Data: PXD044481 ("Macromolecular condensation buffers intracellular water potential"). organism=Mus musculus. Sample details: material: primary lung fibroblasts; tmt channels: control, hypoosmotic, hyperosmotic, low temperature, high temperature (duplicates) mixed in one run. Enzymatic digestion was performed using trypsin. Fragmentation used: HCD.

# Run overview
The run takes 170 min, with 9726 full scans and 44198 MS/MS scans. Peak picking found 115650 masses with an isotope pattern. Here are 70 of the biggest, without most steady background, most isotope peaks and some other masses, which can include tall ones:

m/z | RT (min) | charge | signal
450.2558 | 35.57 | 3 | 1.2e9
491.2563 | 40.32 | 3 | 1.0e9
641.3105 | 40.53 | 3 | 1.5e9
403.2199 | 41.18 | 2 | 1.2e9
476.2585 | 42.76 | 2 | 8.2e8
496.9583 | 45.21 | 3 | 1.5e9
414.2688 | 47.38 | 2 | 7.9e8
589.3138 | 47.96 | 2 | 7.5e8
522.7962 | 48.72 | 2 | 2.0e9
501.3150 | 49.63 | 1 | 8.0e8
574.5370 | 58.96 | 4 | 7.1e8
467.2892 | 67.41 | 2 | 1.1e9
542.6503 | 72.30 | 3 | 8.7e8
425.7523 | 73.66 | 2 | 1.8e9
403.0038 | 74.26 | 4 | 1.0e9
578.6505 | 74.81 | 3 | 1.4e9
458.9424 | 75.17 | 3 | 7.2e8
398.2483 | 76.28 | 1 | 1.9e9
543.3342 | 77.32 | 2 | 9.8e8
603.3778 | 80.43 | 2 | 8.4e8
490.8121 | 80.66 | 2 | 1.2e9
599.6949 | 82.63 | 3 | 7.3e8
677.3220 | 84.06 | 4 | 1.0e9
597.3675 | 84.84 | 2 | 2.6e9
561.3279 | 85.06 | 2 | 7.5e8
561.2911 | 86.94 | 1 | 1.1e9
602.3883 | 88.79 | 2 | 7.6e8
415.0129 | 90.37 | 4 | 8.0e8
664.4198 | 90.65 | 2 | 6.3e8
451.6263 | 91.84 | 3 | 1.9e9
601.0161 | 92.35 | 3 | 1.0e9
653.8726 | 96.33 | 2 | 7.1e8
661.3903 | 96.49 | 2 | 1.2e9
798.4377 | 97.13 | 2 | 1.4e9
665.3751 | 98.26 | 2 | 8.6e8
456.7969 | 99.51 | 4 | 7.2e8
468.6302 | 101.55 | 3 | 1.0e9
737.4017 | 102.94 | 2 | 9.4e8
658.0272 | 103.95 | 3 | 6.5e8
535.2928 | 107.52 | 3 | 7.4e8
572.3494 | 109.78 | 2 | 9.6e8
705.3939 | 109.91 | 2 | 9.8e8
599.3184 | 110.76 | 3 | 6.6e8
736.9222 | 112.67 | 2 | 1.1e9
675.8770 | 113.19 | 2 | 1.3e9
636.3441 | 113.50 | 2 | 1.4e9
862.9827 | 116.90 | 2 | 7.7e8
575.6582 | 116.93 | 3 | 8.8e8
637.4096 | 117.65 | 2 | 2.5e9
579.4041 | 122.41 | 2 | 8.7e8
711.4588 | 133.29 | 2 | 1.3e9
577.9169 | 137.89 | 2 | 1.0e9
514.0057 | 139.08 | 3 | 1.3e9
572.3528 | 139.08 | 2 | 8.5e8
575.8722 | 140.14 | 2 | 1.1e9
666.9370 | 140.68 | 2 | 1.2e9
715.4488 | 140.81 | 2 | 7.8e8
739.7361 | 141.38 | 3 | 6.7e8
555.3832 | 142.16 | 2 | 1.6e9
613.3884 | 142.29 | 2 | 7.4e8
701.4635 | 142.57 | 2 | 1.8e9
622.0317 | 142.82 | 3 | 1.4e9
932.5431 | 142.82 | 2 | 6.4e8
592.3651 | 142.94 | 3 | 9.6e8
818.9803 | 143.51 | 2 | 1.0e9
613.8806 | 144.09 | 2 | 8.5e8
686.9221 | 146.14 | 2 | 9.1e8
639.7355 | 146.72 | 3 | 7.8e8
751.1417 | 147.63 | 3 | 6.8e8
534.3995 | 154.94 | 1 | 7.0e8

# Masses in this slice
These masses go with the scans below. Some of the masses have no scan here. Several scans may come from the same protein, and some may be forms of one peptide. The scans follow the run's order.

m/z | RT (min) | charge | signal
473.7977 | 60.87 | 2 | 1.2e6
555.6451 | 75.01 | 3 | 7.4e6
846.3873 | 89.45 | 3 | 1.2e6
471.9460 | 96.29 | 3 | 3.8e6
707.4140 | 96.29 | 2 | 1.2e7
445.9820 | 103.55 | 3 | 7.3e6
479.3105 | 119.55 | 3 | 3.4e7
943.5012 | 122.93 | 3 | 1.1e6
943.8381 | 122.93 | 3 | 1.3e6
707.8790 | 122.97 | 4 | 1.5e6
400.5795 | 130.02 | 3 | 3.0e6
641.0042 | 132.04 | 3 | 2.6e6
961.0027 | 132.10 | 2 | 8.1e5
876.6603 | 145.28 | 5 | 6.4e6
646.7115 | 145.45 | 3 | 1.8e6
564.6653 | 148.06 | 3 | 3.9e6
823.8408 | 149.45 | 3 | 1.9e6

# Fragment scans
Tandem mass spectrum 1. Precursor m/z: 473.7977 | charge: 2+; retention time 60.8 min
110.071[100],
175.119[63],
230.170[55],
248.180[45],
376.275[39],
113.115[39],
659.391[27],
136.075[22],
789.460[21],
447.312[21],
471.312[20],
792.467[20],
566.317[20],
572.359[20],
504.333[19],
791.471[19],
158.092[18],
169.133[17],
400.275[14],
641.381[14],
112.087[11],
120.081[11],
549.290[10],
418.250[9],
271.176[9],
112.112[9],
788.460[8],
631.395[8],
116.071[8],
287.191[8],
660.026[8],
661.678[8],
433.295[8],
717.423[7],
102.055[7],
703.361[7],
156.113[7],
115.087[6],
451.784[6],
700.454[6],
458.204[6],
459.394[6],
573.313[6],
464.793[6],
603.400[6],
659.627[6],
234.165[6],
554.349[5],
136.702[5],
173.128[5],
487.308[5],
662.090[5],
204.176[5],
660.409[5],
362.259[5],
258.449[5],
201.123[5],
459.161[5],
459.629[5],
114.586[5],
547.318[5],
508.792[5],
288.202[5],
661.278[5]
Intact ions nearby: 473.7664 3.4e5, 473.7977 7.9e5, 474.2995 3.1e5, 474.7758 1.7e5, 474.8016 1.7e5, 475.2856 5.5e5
Peak labels: y_1 (175.119); y_2 (288.202); y_5 (547.318); b_1 (287.191); b_2 (400.275); b_3 (471.312); b_4 (572.359); b_5 (659.391); y_1-17 (158.092); y_2-17 (271.176); b_4-18 (554.349); b_5-18 (641.381); a_5 (631.395); p-18^2 (464.793); imm R-17 (112.087); tag ion (230.170)
Candidate peptides:
1. (+229.16)-GLATSLR (good, 95%)
From: Spartin (Spart, Q8R1X6)

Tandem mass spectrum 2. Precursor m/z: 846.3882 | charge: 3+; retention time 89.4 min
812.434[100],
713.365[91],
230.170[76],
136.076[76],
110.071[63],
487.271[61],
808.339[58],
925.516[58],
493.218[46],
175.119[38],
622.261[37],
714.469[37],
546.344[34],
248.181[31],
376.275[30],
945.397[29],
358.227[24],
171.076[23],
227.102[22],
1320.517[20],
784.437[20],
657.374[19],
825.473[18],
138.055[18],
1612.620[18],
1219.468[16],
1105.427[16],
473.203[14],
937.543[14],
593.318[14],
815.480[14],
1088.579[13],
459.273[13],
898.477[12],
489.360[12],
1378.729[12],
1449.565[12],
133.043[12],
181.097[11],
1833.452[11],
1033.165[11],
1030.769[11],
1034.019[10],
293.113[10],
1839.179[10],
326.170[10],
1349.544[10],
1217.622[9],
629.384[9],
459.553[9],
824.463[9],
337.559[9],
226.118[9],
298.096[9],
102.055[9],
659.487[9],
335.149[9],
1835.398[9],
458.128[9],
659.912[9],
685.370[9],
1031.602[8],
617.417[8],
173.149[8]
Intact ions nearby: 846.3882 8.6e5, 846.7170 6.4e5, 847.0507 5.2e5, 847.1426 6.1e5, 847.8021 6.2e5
Peak labels: y_1 (175.119); y_4 (493.218); y_5 (622.261); y_6 (808.339); y_7 (945.397); y_7^2 (473.203); y_8 (1105.427); y_9 (1219.468); y_10 (1320.517); y_11 (1449.565); y_12 (1612.620); b_1 (358.227); b_2 (487.271); b_4 (713.365); b_5 (812.434); b_6 (925.516); b_7 (1088.579); b_8 (1217.622); a_2 (459.273); a_4 (685.370); a_5 (784.437); internal EP (227.102); internal YE (293.113); internal C(+57.02)H (298.096); internal PEV (326.170); imm E (102.055); imm H (110.071); imm C(cam) (133.043); imm Y (136.076); tag ion (230.170)
Candidate peptides:
1. (+229.16)-QEPEVIYETNC(+57.02)HWEGC(+57.02)TR (good, 90%)
From: Transcriptional activator GLI3 (Gli3, Q61602)

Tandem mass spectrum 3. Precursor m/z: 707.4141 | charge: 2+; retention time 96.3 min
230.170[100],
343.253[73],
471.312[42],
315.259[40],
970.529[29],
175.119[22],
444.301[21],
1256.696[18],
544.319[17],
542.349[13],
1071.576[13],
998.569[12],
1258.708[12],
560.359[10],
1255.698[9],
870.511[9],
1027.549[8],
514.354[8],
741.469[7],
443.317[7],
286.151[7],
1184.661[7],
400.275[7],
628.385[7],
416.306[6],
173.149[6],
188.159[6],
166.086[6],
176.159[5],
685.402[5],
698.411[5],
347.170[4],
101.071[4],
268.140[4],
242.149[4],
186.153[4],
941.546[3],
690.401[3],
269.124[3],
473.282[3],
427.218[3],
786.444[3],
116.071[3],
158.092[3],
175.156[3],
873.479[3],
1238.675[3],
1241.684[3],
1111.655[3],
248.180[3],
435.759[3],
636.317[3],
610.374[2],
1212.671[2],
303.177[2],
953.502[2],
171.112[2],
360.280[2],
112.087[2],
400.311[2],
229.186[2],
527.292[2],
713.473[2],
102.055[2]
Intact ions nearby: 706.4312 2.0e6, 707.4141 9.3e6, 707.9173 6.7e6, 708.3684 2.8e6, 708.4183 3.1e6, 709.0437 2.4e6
Peak labels: y_1 (175.119); y_2 (303.177); y_4 (473.282); y_5 (544.319); y_7 (786.444); y_8 (873.479); y_9 (970.529); y_10 (1071.576); b_1 (343.253); b_2 (444.301); b_4 (628.385); b_5 (741.469); b_6 (870.511); b_7 (941.546); b_8 (998.569); b_9 (1111.655); y_1-17 (158.092); y_2-17 (286.151); y_5-17 (527.292); y_9-17 (953.502); b_4-18 (610.374); a_1 (315.259); a_2 (416.306); a_5 (713.473); p-18^2 (698.411); internal GL (171.112); internal LQ (242.149); internal PSLE (427.218); imm Q (101.071); imm E (102.055); imm R-17 (112.087); tag ion (230.170)
Candidate peptides:
1. (+229.16)-LTPSLEAGLQR (firm, 99%)
From: Vacuolar protein sorting-associated protein 11 homolog (Vps11, Q91W86)

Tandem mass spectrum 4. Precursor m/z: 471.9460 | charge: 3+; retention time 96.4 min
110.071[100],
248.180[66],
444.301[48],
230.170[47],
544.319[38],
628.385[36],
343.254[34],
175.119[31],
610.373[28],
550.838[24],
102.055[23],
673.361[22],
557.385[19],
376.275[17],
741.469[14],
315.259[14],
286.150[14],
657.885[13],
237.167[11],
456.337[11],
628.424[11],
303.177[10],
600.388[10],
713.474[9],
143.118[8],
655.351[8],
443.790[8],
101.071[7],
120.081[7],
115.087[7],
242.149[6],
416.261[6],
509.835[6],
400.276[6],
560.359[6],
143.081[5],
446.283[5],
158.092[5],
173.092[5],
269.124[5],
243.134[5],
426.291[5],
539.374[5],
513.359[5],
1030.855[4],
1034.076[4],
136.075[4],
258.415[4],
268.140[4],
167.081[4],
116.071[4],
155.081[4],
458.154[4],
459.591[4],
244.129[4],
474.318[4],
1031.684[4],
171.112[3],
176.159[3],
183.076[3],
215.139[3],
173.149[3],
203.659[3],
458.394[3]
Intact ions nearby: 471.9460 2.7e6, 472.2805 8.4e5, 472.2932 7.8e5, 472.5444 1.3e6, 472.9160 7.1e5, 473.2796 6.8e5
The same neutral mass as scan 3, at another charge and at about the same time. Recurring here: that scan's b_1, b_2, b_4, b_5, y_1, y_2 and y_5.
Peak labels: y_1 (175.119); y_2 (303.177); y_3 (416.261); y_5 (544.319); y_6 (673.361); b_1 (343.254); b_2 (444.301); b_4 (628.385); b_5 (741.469); y_1-17 (158.092); y_2-17 (286.150); y_6-18 (655.351); b_2-18 (426.291); b_4-18 (610.373); a_1 (315.259); a_3 (513.359); a_4 (600.388); a_5 (713.474); internal AGL (242.149); imm Q (101.071); imm E (102.055); tag ion (230.170)
Candidate peptides:
1. (+229.16)-LTPSLEAGLQR (firm, 99%)
From: Vacuolar protein sorting-associated protein 11 homolog (Vps11, Q91W86)

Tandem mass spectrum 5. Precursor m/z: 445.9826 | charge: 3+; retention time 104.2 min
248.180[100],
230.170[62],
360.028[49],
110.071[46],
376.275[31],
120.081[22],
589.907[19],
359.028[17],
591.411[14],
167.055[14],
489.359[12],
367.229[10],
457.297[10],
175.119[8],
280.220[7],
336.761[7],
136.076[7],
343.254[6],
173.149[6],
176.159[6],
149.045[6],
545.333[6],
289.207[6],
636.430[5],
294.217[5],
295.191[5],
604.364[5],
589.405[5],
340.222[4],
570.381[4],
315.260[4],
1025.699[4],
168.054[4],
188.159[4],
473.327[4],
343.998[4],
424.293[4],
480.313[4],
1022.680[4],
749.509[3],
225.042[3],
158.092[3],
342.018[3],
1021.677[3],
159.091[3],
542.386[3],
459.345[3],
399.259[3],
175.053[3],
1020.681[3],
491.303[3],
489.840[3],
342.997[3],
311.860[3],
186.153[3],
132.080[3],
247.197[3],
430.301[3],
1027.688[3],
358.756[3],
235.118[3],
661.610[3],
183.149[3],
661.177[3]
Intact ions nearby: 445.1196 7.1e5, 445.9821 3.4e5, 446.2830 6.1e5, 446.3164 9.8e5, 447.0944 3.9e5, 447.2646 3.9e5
Peak labels: no ion series assigned
Candidate peptides: unassigned

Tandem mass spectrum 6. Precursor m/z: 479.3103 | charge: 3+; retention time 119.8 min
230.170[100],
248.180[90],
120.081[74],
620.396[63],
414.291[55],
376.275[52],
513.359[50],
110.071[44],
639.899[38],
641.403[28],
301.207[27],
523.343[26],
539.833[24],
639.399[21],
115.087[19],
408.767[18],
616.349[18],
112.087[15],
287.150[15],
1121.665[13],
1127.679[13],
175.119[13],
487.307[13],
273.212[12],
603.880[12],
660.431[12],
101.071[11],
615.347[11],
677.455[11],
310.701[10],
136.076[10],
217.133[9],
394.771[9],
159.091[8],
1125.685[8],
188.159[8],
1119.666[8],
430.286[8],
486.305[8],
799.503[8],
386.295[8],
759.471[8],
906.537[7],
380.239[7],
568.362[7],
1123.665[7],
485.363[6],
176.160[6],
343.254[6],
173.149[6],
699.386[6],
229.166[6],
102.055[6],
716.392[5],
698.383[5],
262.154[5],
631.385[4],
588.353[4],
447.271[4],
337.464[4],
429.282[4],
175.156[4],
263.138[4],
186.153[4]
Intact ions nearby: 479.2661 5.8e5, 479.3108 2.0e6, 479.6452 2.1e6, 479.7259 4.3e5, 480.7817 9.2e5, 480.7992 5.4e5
Peak labels: y_1 (376.275); y_2 (523.343); y_3 (620.396); y_3^2 (310.701); y_7^2 (568.362); b_1 (301.207); b_2 (414.291); b_3 (513.359); b_4 (660.431); b_5^2 (408.767); y_4-17 (759.471); y_4-17^2 (380.239); y_5-17 (906.537); b_5-17 (799.503); a_1 (273.212); a_2 (386.295); a_3 (485.363); imm R-17 (112.087); imm F (120.081); tag ion (230.170)
Candidate peptides:
1. (+229.16)-AIVFRPFK(+229.16) (firm, 99%)
From: DNA-directed RNA polymerase II subunit RPB7 (Polr2g, P62488)

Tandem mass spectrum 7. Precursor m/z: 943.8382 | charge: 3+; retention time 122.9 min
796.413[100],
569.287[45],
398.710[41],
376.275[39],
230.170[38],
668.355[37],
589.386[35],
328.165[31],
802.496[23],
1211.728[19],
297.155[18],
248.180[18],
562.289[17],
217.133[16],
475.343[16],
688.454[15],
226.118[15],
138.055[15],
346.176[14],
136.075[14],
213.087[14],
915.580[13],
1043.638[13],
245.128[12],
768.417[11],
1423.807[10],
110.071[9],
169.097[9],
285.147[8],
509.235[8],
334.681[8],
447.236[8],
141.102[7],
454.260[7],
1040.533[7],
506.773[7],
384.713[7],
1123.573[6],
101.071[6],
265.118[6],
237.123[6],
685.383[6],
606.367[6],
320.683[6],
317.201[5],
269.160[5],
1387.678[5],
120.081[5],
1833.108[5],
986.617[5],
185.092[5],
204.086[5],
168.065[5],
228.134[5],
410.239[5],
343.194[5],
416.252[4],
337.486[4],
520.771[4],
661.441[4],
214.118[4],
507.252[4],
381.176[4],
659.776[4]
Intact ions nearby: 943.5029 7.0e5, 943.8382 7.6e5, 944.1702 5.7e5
Peak labels: y_1 (376.275); y_2 (475.343); y_3 (589.386); y_4 (688.454); y_5 (802.496); y_6 (915.580); y_7 (986.617); y_8 (1043.638); y_10 (1211.728); y_10^2 (606.367); y_12 (1423.807); b_1 (317.201); b_2 (454.260); b_3 (569.287); b_3^2 (285.147); b_4 (668.355); b_4^2 (334.681); b_5 (796.413); b_5^2 (398.710); b_6^2 (447.236); b_7 (1040.533); b_7^2 (520.771); b_8-18 (1123.573); b_8-18^2 (562.289); b_10-18 (1387.678); a_5 (768.417); internal PA-28 (141.102); internal PA (169.097); internal PD-28 (185.092); internal PD (213.087); internal NV (214.118); internal PF-28 (217.133); internal QP (226.118); internal VQ (228.134); internal TY-28 (237.123); internal PF (245.128); internal TY (265.118); internal PAGA (297.155); internal PFT-18 (328.165); internal PFT (346.176); internal PDPA (381.176); internal PAGAL (410.239); internal PFTY (509.235); imm Q (101.071); imm H (110.071); imm F (120.081); imm Y (136.075); tag ion (230.170)
Candidate peptides:
1. (+229.16)-SHDVQPFTYTPDPAGALNVNVK(+229.16) as its M+1 isotope (firm, 99%)
From: MKIAA0827 protein (Nfat5, Q80TR0)

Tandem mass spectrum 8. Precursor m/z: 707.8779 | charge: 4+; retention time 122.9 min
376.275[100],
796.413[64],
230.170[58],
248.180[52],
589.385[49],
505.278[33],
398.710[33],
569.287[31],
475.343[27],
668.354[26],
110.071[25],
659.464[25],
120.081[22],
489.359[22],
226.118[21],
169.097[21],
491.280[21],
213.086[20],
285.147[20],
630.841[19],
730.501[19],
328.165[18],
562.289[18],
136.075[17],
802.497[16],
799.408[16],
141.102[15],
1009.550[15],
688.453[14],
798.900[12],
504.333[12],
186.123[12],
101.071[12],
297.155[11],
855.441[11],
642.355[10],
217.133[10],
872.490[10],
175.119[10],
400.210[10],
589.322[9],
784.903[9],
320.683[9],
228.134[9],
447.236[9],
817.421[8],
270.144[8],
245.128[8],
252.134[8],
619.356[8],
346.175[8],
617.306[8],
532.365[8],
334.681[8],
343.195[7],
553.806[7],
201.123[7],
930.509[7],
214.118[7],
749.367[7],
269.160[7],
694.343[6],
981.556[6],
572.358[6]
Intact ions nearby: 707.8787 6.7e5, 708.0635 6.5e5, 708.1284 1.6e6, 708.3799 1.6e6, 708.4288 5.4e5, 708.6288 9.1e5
Peak labels: y_1 (376.275); y_2 (475.343); y_3 (589.385); y_4 (688.453); y_5 (802.497); b_3 (569.287); b_3^2 (285.147); b_4 (668.354); b_4^2 (334.681); b_5 (796.413); b_5^2 (398.710); b_6^2 (447.236); y_3-17 (572.358); b_8-18^2 (562.289); b_10-18^2 (694.343); internal PA-28 (141.102); internal PA (169.097); internal NV-28 (186.123); internal PD (213.086); internal NV (214.118); internal PF-28 (217.133); internal QP (226.118); internal VQ (228.134); internal PF (245.128); internal PAGA (297.155); internal PFT-18 (328.165); internal PFT (346.175); imm Q (101.071); imm H (110.071); imm F (120.081); imm Y (136.075); tag ion (230.170)
Candidate peptides:
1. (+229.16)-SHDVQPFTYTPDPAGALNVNVK(+229.16) (good, 90%)
From: MKIAA0827 protein (Nfat5, Q80TR0)

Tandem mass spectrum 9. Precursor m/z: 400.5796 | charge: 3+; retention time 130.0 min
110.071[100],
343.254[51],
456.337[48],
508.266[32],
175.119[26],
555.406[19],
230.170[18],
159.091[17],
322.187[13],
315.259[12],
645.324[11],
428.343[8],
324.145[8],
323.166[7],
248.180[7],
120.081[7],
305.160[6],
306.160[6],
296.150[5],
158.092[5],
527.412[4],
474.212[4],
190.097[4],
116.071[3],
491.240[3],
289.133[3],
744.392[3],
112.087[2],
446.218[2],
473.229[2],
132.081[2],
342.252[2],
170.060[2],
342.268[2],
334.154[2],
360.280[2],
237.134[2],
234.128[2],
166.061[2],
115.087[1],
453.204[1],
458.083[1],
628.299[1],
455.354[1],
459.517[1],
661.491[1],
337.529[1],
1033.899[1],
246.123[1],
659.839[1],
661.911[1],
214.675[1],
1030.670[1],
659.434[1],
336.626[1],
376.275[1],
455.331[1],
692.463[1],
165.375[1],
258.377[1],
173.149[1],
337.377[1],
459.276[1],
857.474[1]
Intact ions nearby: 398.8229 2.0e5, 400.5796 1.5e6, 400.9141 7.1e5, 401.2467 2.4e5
Peak labels: y_1 (175.119); y_2 (322.187); y_3 (508.266); y_4 (645.324); y_4^2 (323.166); y_5 (744.392); y_6 (857.474); b_1 (343.254); b_2 (456.337); b_3 (555.406); b_4 (692.463); y_1-17 (158.092); y_2-17 (305.160); y_3-17 (491.240); y_3-17^2 (246.123); y_4-17 (628.299); a_1 (315.259); a_2 (428.343); a_3 (527.412); internal VH (237.134); internal HW-28 (296.150); internal WF-28 (306.160); internal HW (324.145); internal WF (334.154); imm H (110.071); imm R-17 (112.087); imm F (120.081); imm W (159.091); tag ion (230.170)
Candidate peptides:
1. (+229.16)-LIVHWFR (firm, 99%)
From: Vacuolar protein sorting-associated protein 11 homolog (Vps11, Q91W86)

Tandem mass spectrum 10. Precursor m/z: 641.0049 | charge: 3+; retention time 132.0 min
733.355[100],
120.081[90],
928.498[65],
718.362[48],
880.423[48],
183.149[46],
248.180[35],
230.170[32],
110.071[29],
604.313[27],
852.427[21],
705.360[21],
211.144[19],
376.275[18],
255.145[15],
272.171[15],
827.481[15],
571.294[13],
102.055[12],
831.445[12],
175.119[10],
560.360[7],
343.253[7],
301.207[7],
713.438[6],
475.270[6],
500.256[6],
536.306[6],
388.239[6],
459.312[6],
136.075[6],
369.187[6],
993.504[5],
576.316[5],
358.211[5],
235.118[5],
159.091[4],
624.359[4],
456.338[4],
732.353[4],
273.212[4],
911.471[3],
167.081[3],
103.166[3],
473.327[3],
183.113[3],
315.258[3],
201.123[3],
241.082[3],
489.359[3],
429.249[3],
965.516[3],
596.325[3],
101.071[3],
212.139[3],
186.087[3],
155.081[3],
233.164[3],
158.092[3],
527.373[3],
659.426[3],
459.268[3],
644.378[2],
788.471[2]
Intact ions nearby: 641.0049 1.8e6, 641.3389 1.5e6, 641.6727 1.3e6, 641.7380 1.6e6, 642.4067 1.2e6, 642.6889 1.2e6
Peak labels: y_1 (175.119); y_2 (272.171); y_4 (500.256); y_5 (571.294); y_6 (718.362); y_7 (831.445); y_8 (928.498); b_1 (301.207); b_2 (388.239); b_3 (475.270); b_4 (604.313); b_5 (733.355); b_6 (880.423); b_7 (993.504); y_1-17 (158.092); y_2-17 (255.145); y_3-17 (369.187); y_8-17 (911.471); a_1 (273.212); a_4 (576.316); a_5 (705.360); a_6 (852.427); a_7 (965.516); internal IP-28 (183.149); internal AN (186.087); internal IP (211.144); internal FIP (358.211); internal PIFA (429.249); imm E (102.055); imm F (120.081); tag ion (230.170)
Candidate peptides:
1. (+229.16)-ASSEEFIPIFANNPR (firm, 99%)
From: Vacuolar protein sorting-associated protein 11 homolog (Vps11, Q91W86)

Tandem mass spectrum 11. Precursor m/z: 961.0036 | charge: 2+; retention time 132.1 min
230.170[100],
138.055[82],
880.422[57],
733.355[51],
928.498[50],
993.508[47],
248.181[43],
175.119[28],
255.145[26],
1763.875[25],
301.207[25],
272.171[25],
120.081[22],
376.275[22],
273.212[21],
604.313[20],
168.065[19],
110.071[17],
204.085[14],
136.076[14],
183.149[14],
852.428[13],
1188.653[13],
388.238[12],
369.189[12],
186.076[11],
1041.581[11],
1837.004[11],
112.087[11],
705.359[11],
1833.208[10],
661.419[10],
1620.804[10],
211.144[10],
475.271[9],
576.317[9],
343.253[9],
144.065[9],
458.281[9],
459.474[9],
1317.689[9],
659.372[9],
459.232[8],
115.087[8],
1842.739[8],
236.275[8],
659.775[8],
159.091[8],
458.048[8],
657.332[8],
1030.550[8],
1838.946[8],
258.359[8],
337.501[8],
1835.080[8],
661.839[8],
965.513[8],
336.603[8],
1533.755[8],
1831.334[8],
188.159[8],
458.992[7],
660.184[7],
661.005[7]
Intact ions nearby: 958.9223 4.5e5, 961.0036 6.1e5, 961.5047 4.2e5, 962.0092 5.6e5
Same neutral mass as scan 10, at another charge and at about the same time. Recurring here: that scan's b_3, b_4, b_5, b_6, b_7, y_1, y_2 and y_8.
Peak labels: y_1 (175.119); y_2 (272.171); y_8 (928.498); y_9 (1041.581); y_10 (1188.653); y_11 (1317.689); y_13 (1533.755); y_14 (1620.804); b_1 (301.207); b_2 (388.238); b_3 (475.271); b_4 (604.313); b_5 (733.355); b_6 (880.422); b_7 (993.508); y_2-17 (255.145); y_3-17 (369.189); a_1 (273.212); a_4 (576.317); a_5 (705.359); a_6 (852.428); a_7 (965.513); internal IP-28 (183.149); internal IP (211.144); internal PIFANN (657.332); imm R-17 (112.087); imm F (120.081); tag ion (230.170)
Candidate peptides:
1. (+229.16)-ASSEEFIPIFANNPR (firm, 99%)
From: Vacuolar protein sorting-associated protein 11 homolog (Vps11, Q91W86)

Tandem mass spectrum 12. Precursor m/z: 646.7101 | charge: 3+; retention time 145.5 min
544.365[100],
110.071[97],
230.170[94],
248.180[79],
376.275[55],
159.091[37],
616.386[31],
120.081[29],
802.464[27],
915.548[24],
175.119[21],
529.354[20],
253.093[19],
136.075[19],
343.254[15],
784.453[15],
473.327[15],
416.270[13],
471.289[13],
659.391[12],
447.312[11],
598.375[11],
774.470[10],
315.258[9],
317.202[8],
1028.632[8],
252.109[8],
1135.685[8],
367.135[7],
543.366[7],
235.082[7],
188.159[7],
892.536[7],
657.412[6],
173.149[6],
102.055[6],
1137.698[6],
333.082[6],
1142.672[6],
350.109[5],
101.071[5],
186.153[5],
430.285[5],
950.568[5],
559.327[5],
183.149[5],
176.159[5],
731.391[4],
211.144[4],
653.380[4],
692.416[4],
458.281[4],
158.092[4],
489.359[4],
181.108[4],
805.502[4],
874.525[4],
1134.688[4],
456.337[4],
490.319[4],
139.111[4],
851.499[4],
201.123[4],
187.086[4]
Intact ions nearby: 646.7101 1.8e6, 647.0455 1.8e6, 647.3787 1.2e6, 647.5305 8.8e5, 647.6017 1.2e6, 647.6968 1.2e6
Peak labels: y_1 (376.275); y_2 (447.312); y_3 (544.365); y_4 (659.391); b_1 (317.202); b_2 (416.270); b_3 (529.354); b_4 (616.386); b_5 (802.464); b_6 (915.548); b_7 (1028.632); b_8 (1142.672); y_2-17 (430.285); b_4-18 (598.375); b_5-18 (784.453); a_5 (774.470); internal IS (201.123); internal NH (252.109); internal HD (253.093); internal NHD (367.135); imm H (110.071); imm W (159.091); tag ion (230.170)
Candidate peptides:
1. (+229.16)-SVISWLLNHDPAK(+229.16) (firm, 99%)
From: eIF-2-alpha kinase GCN2 (Eif2ak4, Q9QZ05)

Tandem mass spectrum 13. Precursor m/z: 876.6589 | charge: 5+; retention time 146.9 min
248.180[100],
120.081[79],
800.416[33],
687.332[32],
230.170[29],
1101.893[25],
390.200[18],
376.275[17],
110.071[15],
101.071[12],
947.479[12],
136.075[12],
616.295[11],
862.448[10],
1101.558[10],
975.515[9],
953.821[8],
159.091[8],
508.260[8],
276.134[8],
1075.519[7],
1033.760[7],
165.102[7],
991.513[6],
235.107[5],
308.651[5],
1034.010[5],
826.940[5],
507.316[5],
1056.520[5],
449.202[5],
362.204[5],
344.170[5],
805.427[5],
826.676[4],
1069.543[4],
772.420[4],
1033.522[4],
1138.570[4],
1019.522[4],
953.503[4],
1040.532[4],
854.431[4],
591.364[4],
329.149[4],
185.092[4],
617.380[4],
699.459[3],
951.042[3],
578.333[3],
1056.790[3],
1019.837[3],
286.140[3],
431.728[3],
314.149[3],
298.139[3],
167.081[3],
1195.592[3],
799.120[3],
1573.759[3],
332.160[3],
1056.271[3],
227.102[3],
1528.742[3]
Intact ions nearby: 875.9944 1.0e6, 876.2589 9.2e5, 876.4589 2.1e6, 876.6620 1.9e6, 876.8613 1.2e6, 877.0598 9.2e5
Peak labels: no ion series assigned
Candidate peptides: no peptide assigned

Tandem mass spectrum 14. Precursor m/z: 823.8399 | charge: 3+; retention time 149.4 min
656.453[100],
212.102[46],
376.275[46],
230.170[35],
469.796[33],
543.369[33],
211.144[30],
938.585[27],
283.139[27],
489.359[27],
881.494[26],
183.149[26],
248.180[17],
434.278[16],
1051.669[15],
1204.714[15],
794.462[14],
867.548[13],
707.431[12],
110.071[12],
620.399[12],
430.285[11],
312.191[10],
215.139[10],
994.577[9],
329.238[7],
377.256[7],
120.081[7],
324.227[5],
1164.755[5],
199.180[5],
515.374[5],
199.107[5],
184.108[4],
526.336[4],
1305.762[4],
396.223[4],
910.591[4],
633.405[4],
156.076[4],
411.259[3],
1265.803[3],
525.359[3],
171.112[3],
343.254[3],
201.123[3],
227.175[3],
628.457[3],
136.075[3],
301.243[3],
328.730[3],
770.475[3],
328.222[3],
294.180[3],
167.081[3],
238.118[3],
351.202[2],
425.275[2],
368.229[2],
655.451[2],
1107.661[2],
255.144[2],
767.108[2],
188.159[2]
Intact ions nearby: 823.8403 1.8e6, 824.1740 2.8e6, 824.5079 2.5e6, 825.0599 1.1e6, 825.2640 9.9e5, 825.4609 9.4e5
Peak labels: y_1 (376.275); y_2 (489.359); y_3 (620.399); y_4 (707.431); y_5 (794.462); y_6 (881.494); y_7 (994.577); y_8 (1107.661); y_9 (1204.714); y_10 (1305.762); b_1 (329.238); b_2 (430.285); b_3 (543.369); b_4 (656.453); b_6 (867.548); b_7 (938.585); b_8 (1051.669); b_9 (1164.755); b_10 (1265.803); b_3-18 (525.359); a_1 (301.243); a_3 (515.374); a_4 (628.457); a_7 (910.591); internal TP-28 (171.112); internal LP-28 (183.149); internal PN-28 (184.108); internal TP (199.107); internal IL-28 (199.180); internal IS (201.123); internal LP (211.144); internal PN (212.102); internal TI (215.139); internal IL (227.175); internal PNA (283.139); internal ITP-18 (294.180); internal ITP (312.191); internal ILP (324.227); internal TIL (328.222); internal LPNA (396.223); internal PLIS (411.259); internal TILP (425.275); tag ion (230.170)
Candidate peptides:
1. (+229.16)-VTILPNALITPLISSSMIK(+229.16) (firm, 99%)
From: MKIAA0827 protein (Nfat5, Q80TR0)

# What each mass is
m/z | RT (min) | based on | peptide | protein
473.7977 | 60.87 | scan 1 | (+229.16)-GLATSLR | Spart
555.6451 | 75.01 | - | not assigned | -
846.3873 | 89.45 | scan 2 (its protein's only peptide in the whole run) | (+229.16)-QEPEVIYETNC(+57.02)HWEGC(+57.02)TR | Gli3 (rests on one peptide)
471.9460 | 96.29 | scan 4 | (+229.16)-LTPSLEAGLQR | Vps11
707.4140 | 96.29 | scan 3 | (+229.16)-LTPSLEAGLQR | Vps11
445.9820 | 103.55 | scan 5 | not assigned | -
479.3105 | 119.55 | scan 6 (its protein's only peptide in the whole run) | (+229.16)-AIVFRPFK(+229.16) | Polr2g (rests on one peptide)
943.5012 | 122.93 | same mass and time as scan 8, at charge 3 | (+229.16)-SHDVQPFTYTPDPAGALNVNVK(+229.16) | Nfat5
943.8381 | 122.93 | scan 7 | (+229.16)-SHDVQPFTYTPDPAGALNVNVK(+229.16) as its M+1 isotope | Nfat5
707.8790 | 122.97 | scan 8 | (+229.16)-SHDVQPFTYTPDPAGALNVNVK(+229.16) | Nfat5
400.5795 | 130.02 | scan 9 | (+229.16)-LIVHWFR | Vps11
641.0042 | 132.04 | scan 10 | (+229.16)-ASSEEFIPIFANNPR | Vps11
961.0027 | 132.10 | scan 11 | (+229.16)-ASSEEFIPIFANNPR | Vps11
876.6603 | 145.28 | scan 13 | not assigned | -
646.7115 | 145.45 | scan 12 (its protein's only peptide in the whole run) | (+229.16)-SVISWLLNHDPAK(+229.16) | Eif2ak4 (rests on one peptide)
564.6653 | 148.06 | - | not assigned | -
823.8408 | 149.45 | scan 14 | (+229.16)-VTILPNALITPLISSSMIK(+229.16) | Nfat5

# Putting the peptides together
- Scans 3, 4, 9, 10 and 11: 3 peptides of Vacuolar protein sorting-associated protein 11 homolog (Vps11, Q91W86). These scans cover residues 274-280, 588-602 and 921-931 of its 941 residues.
- Scans 7, 8 and 14: 2 peptides of MKIAA0827 protein (Nfat5, Q80TR0). These scans cover residues 33-54 and 83-101 of its 1033 residues.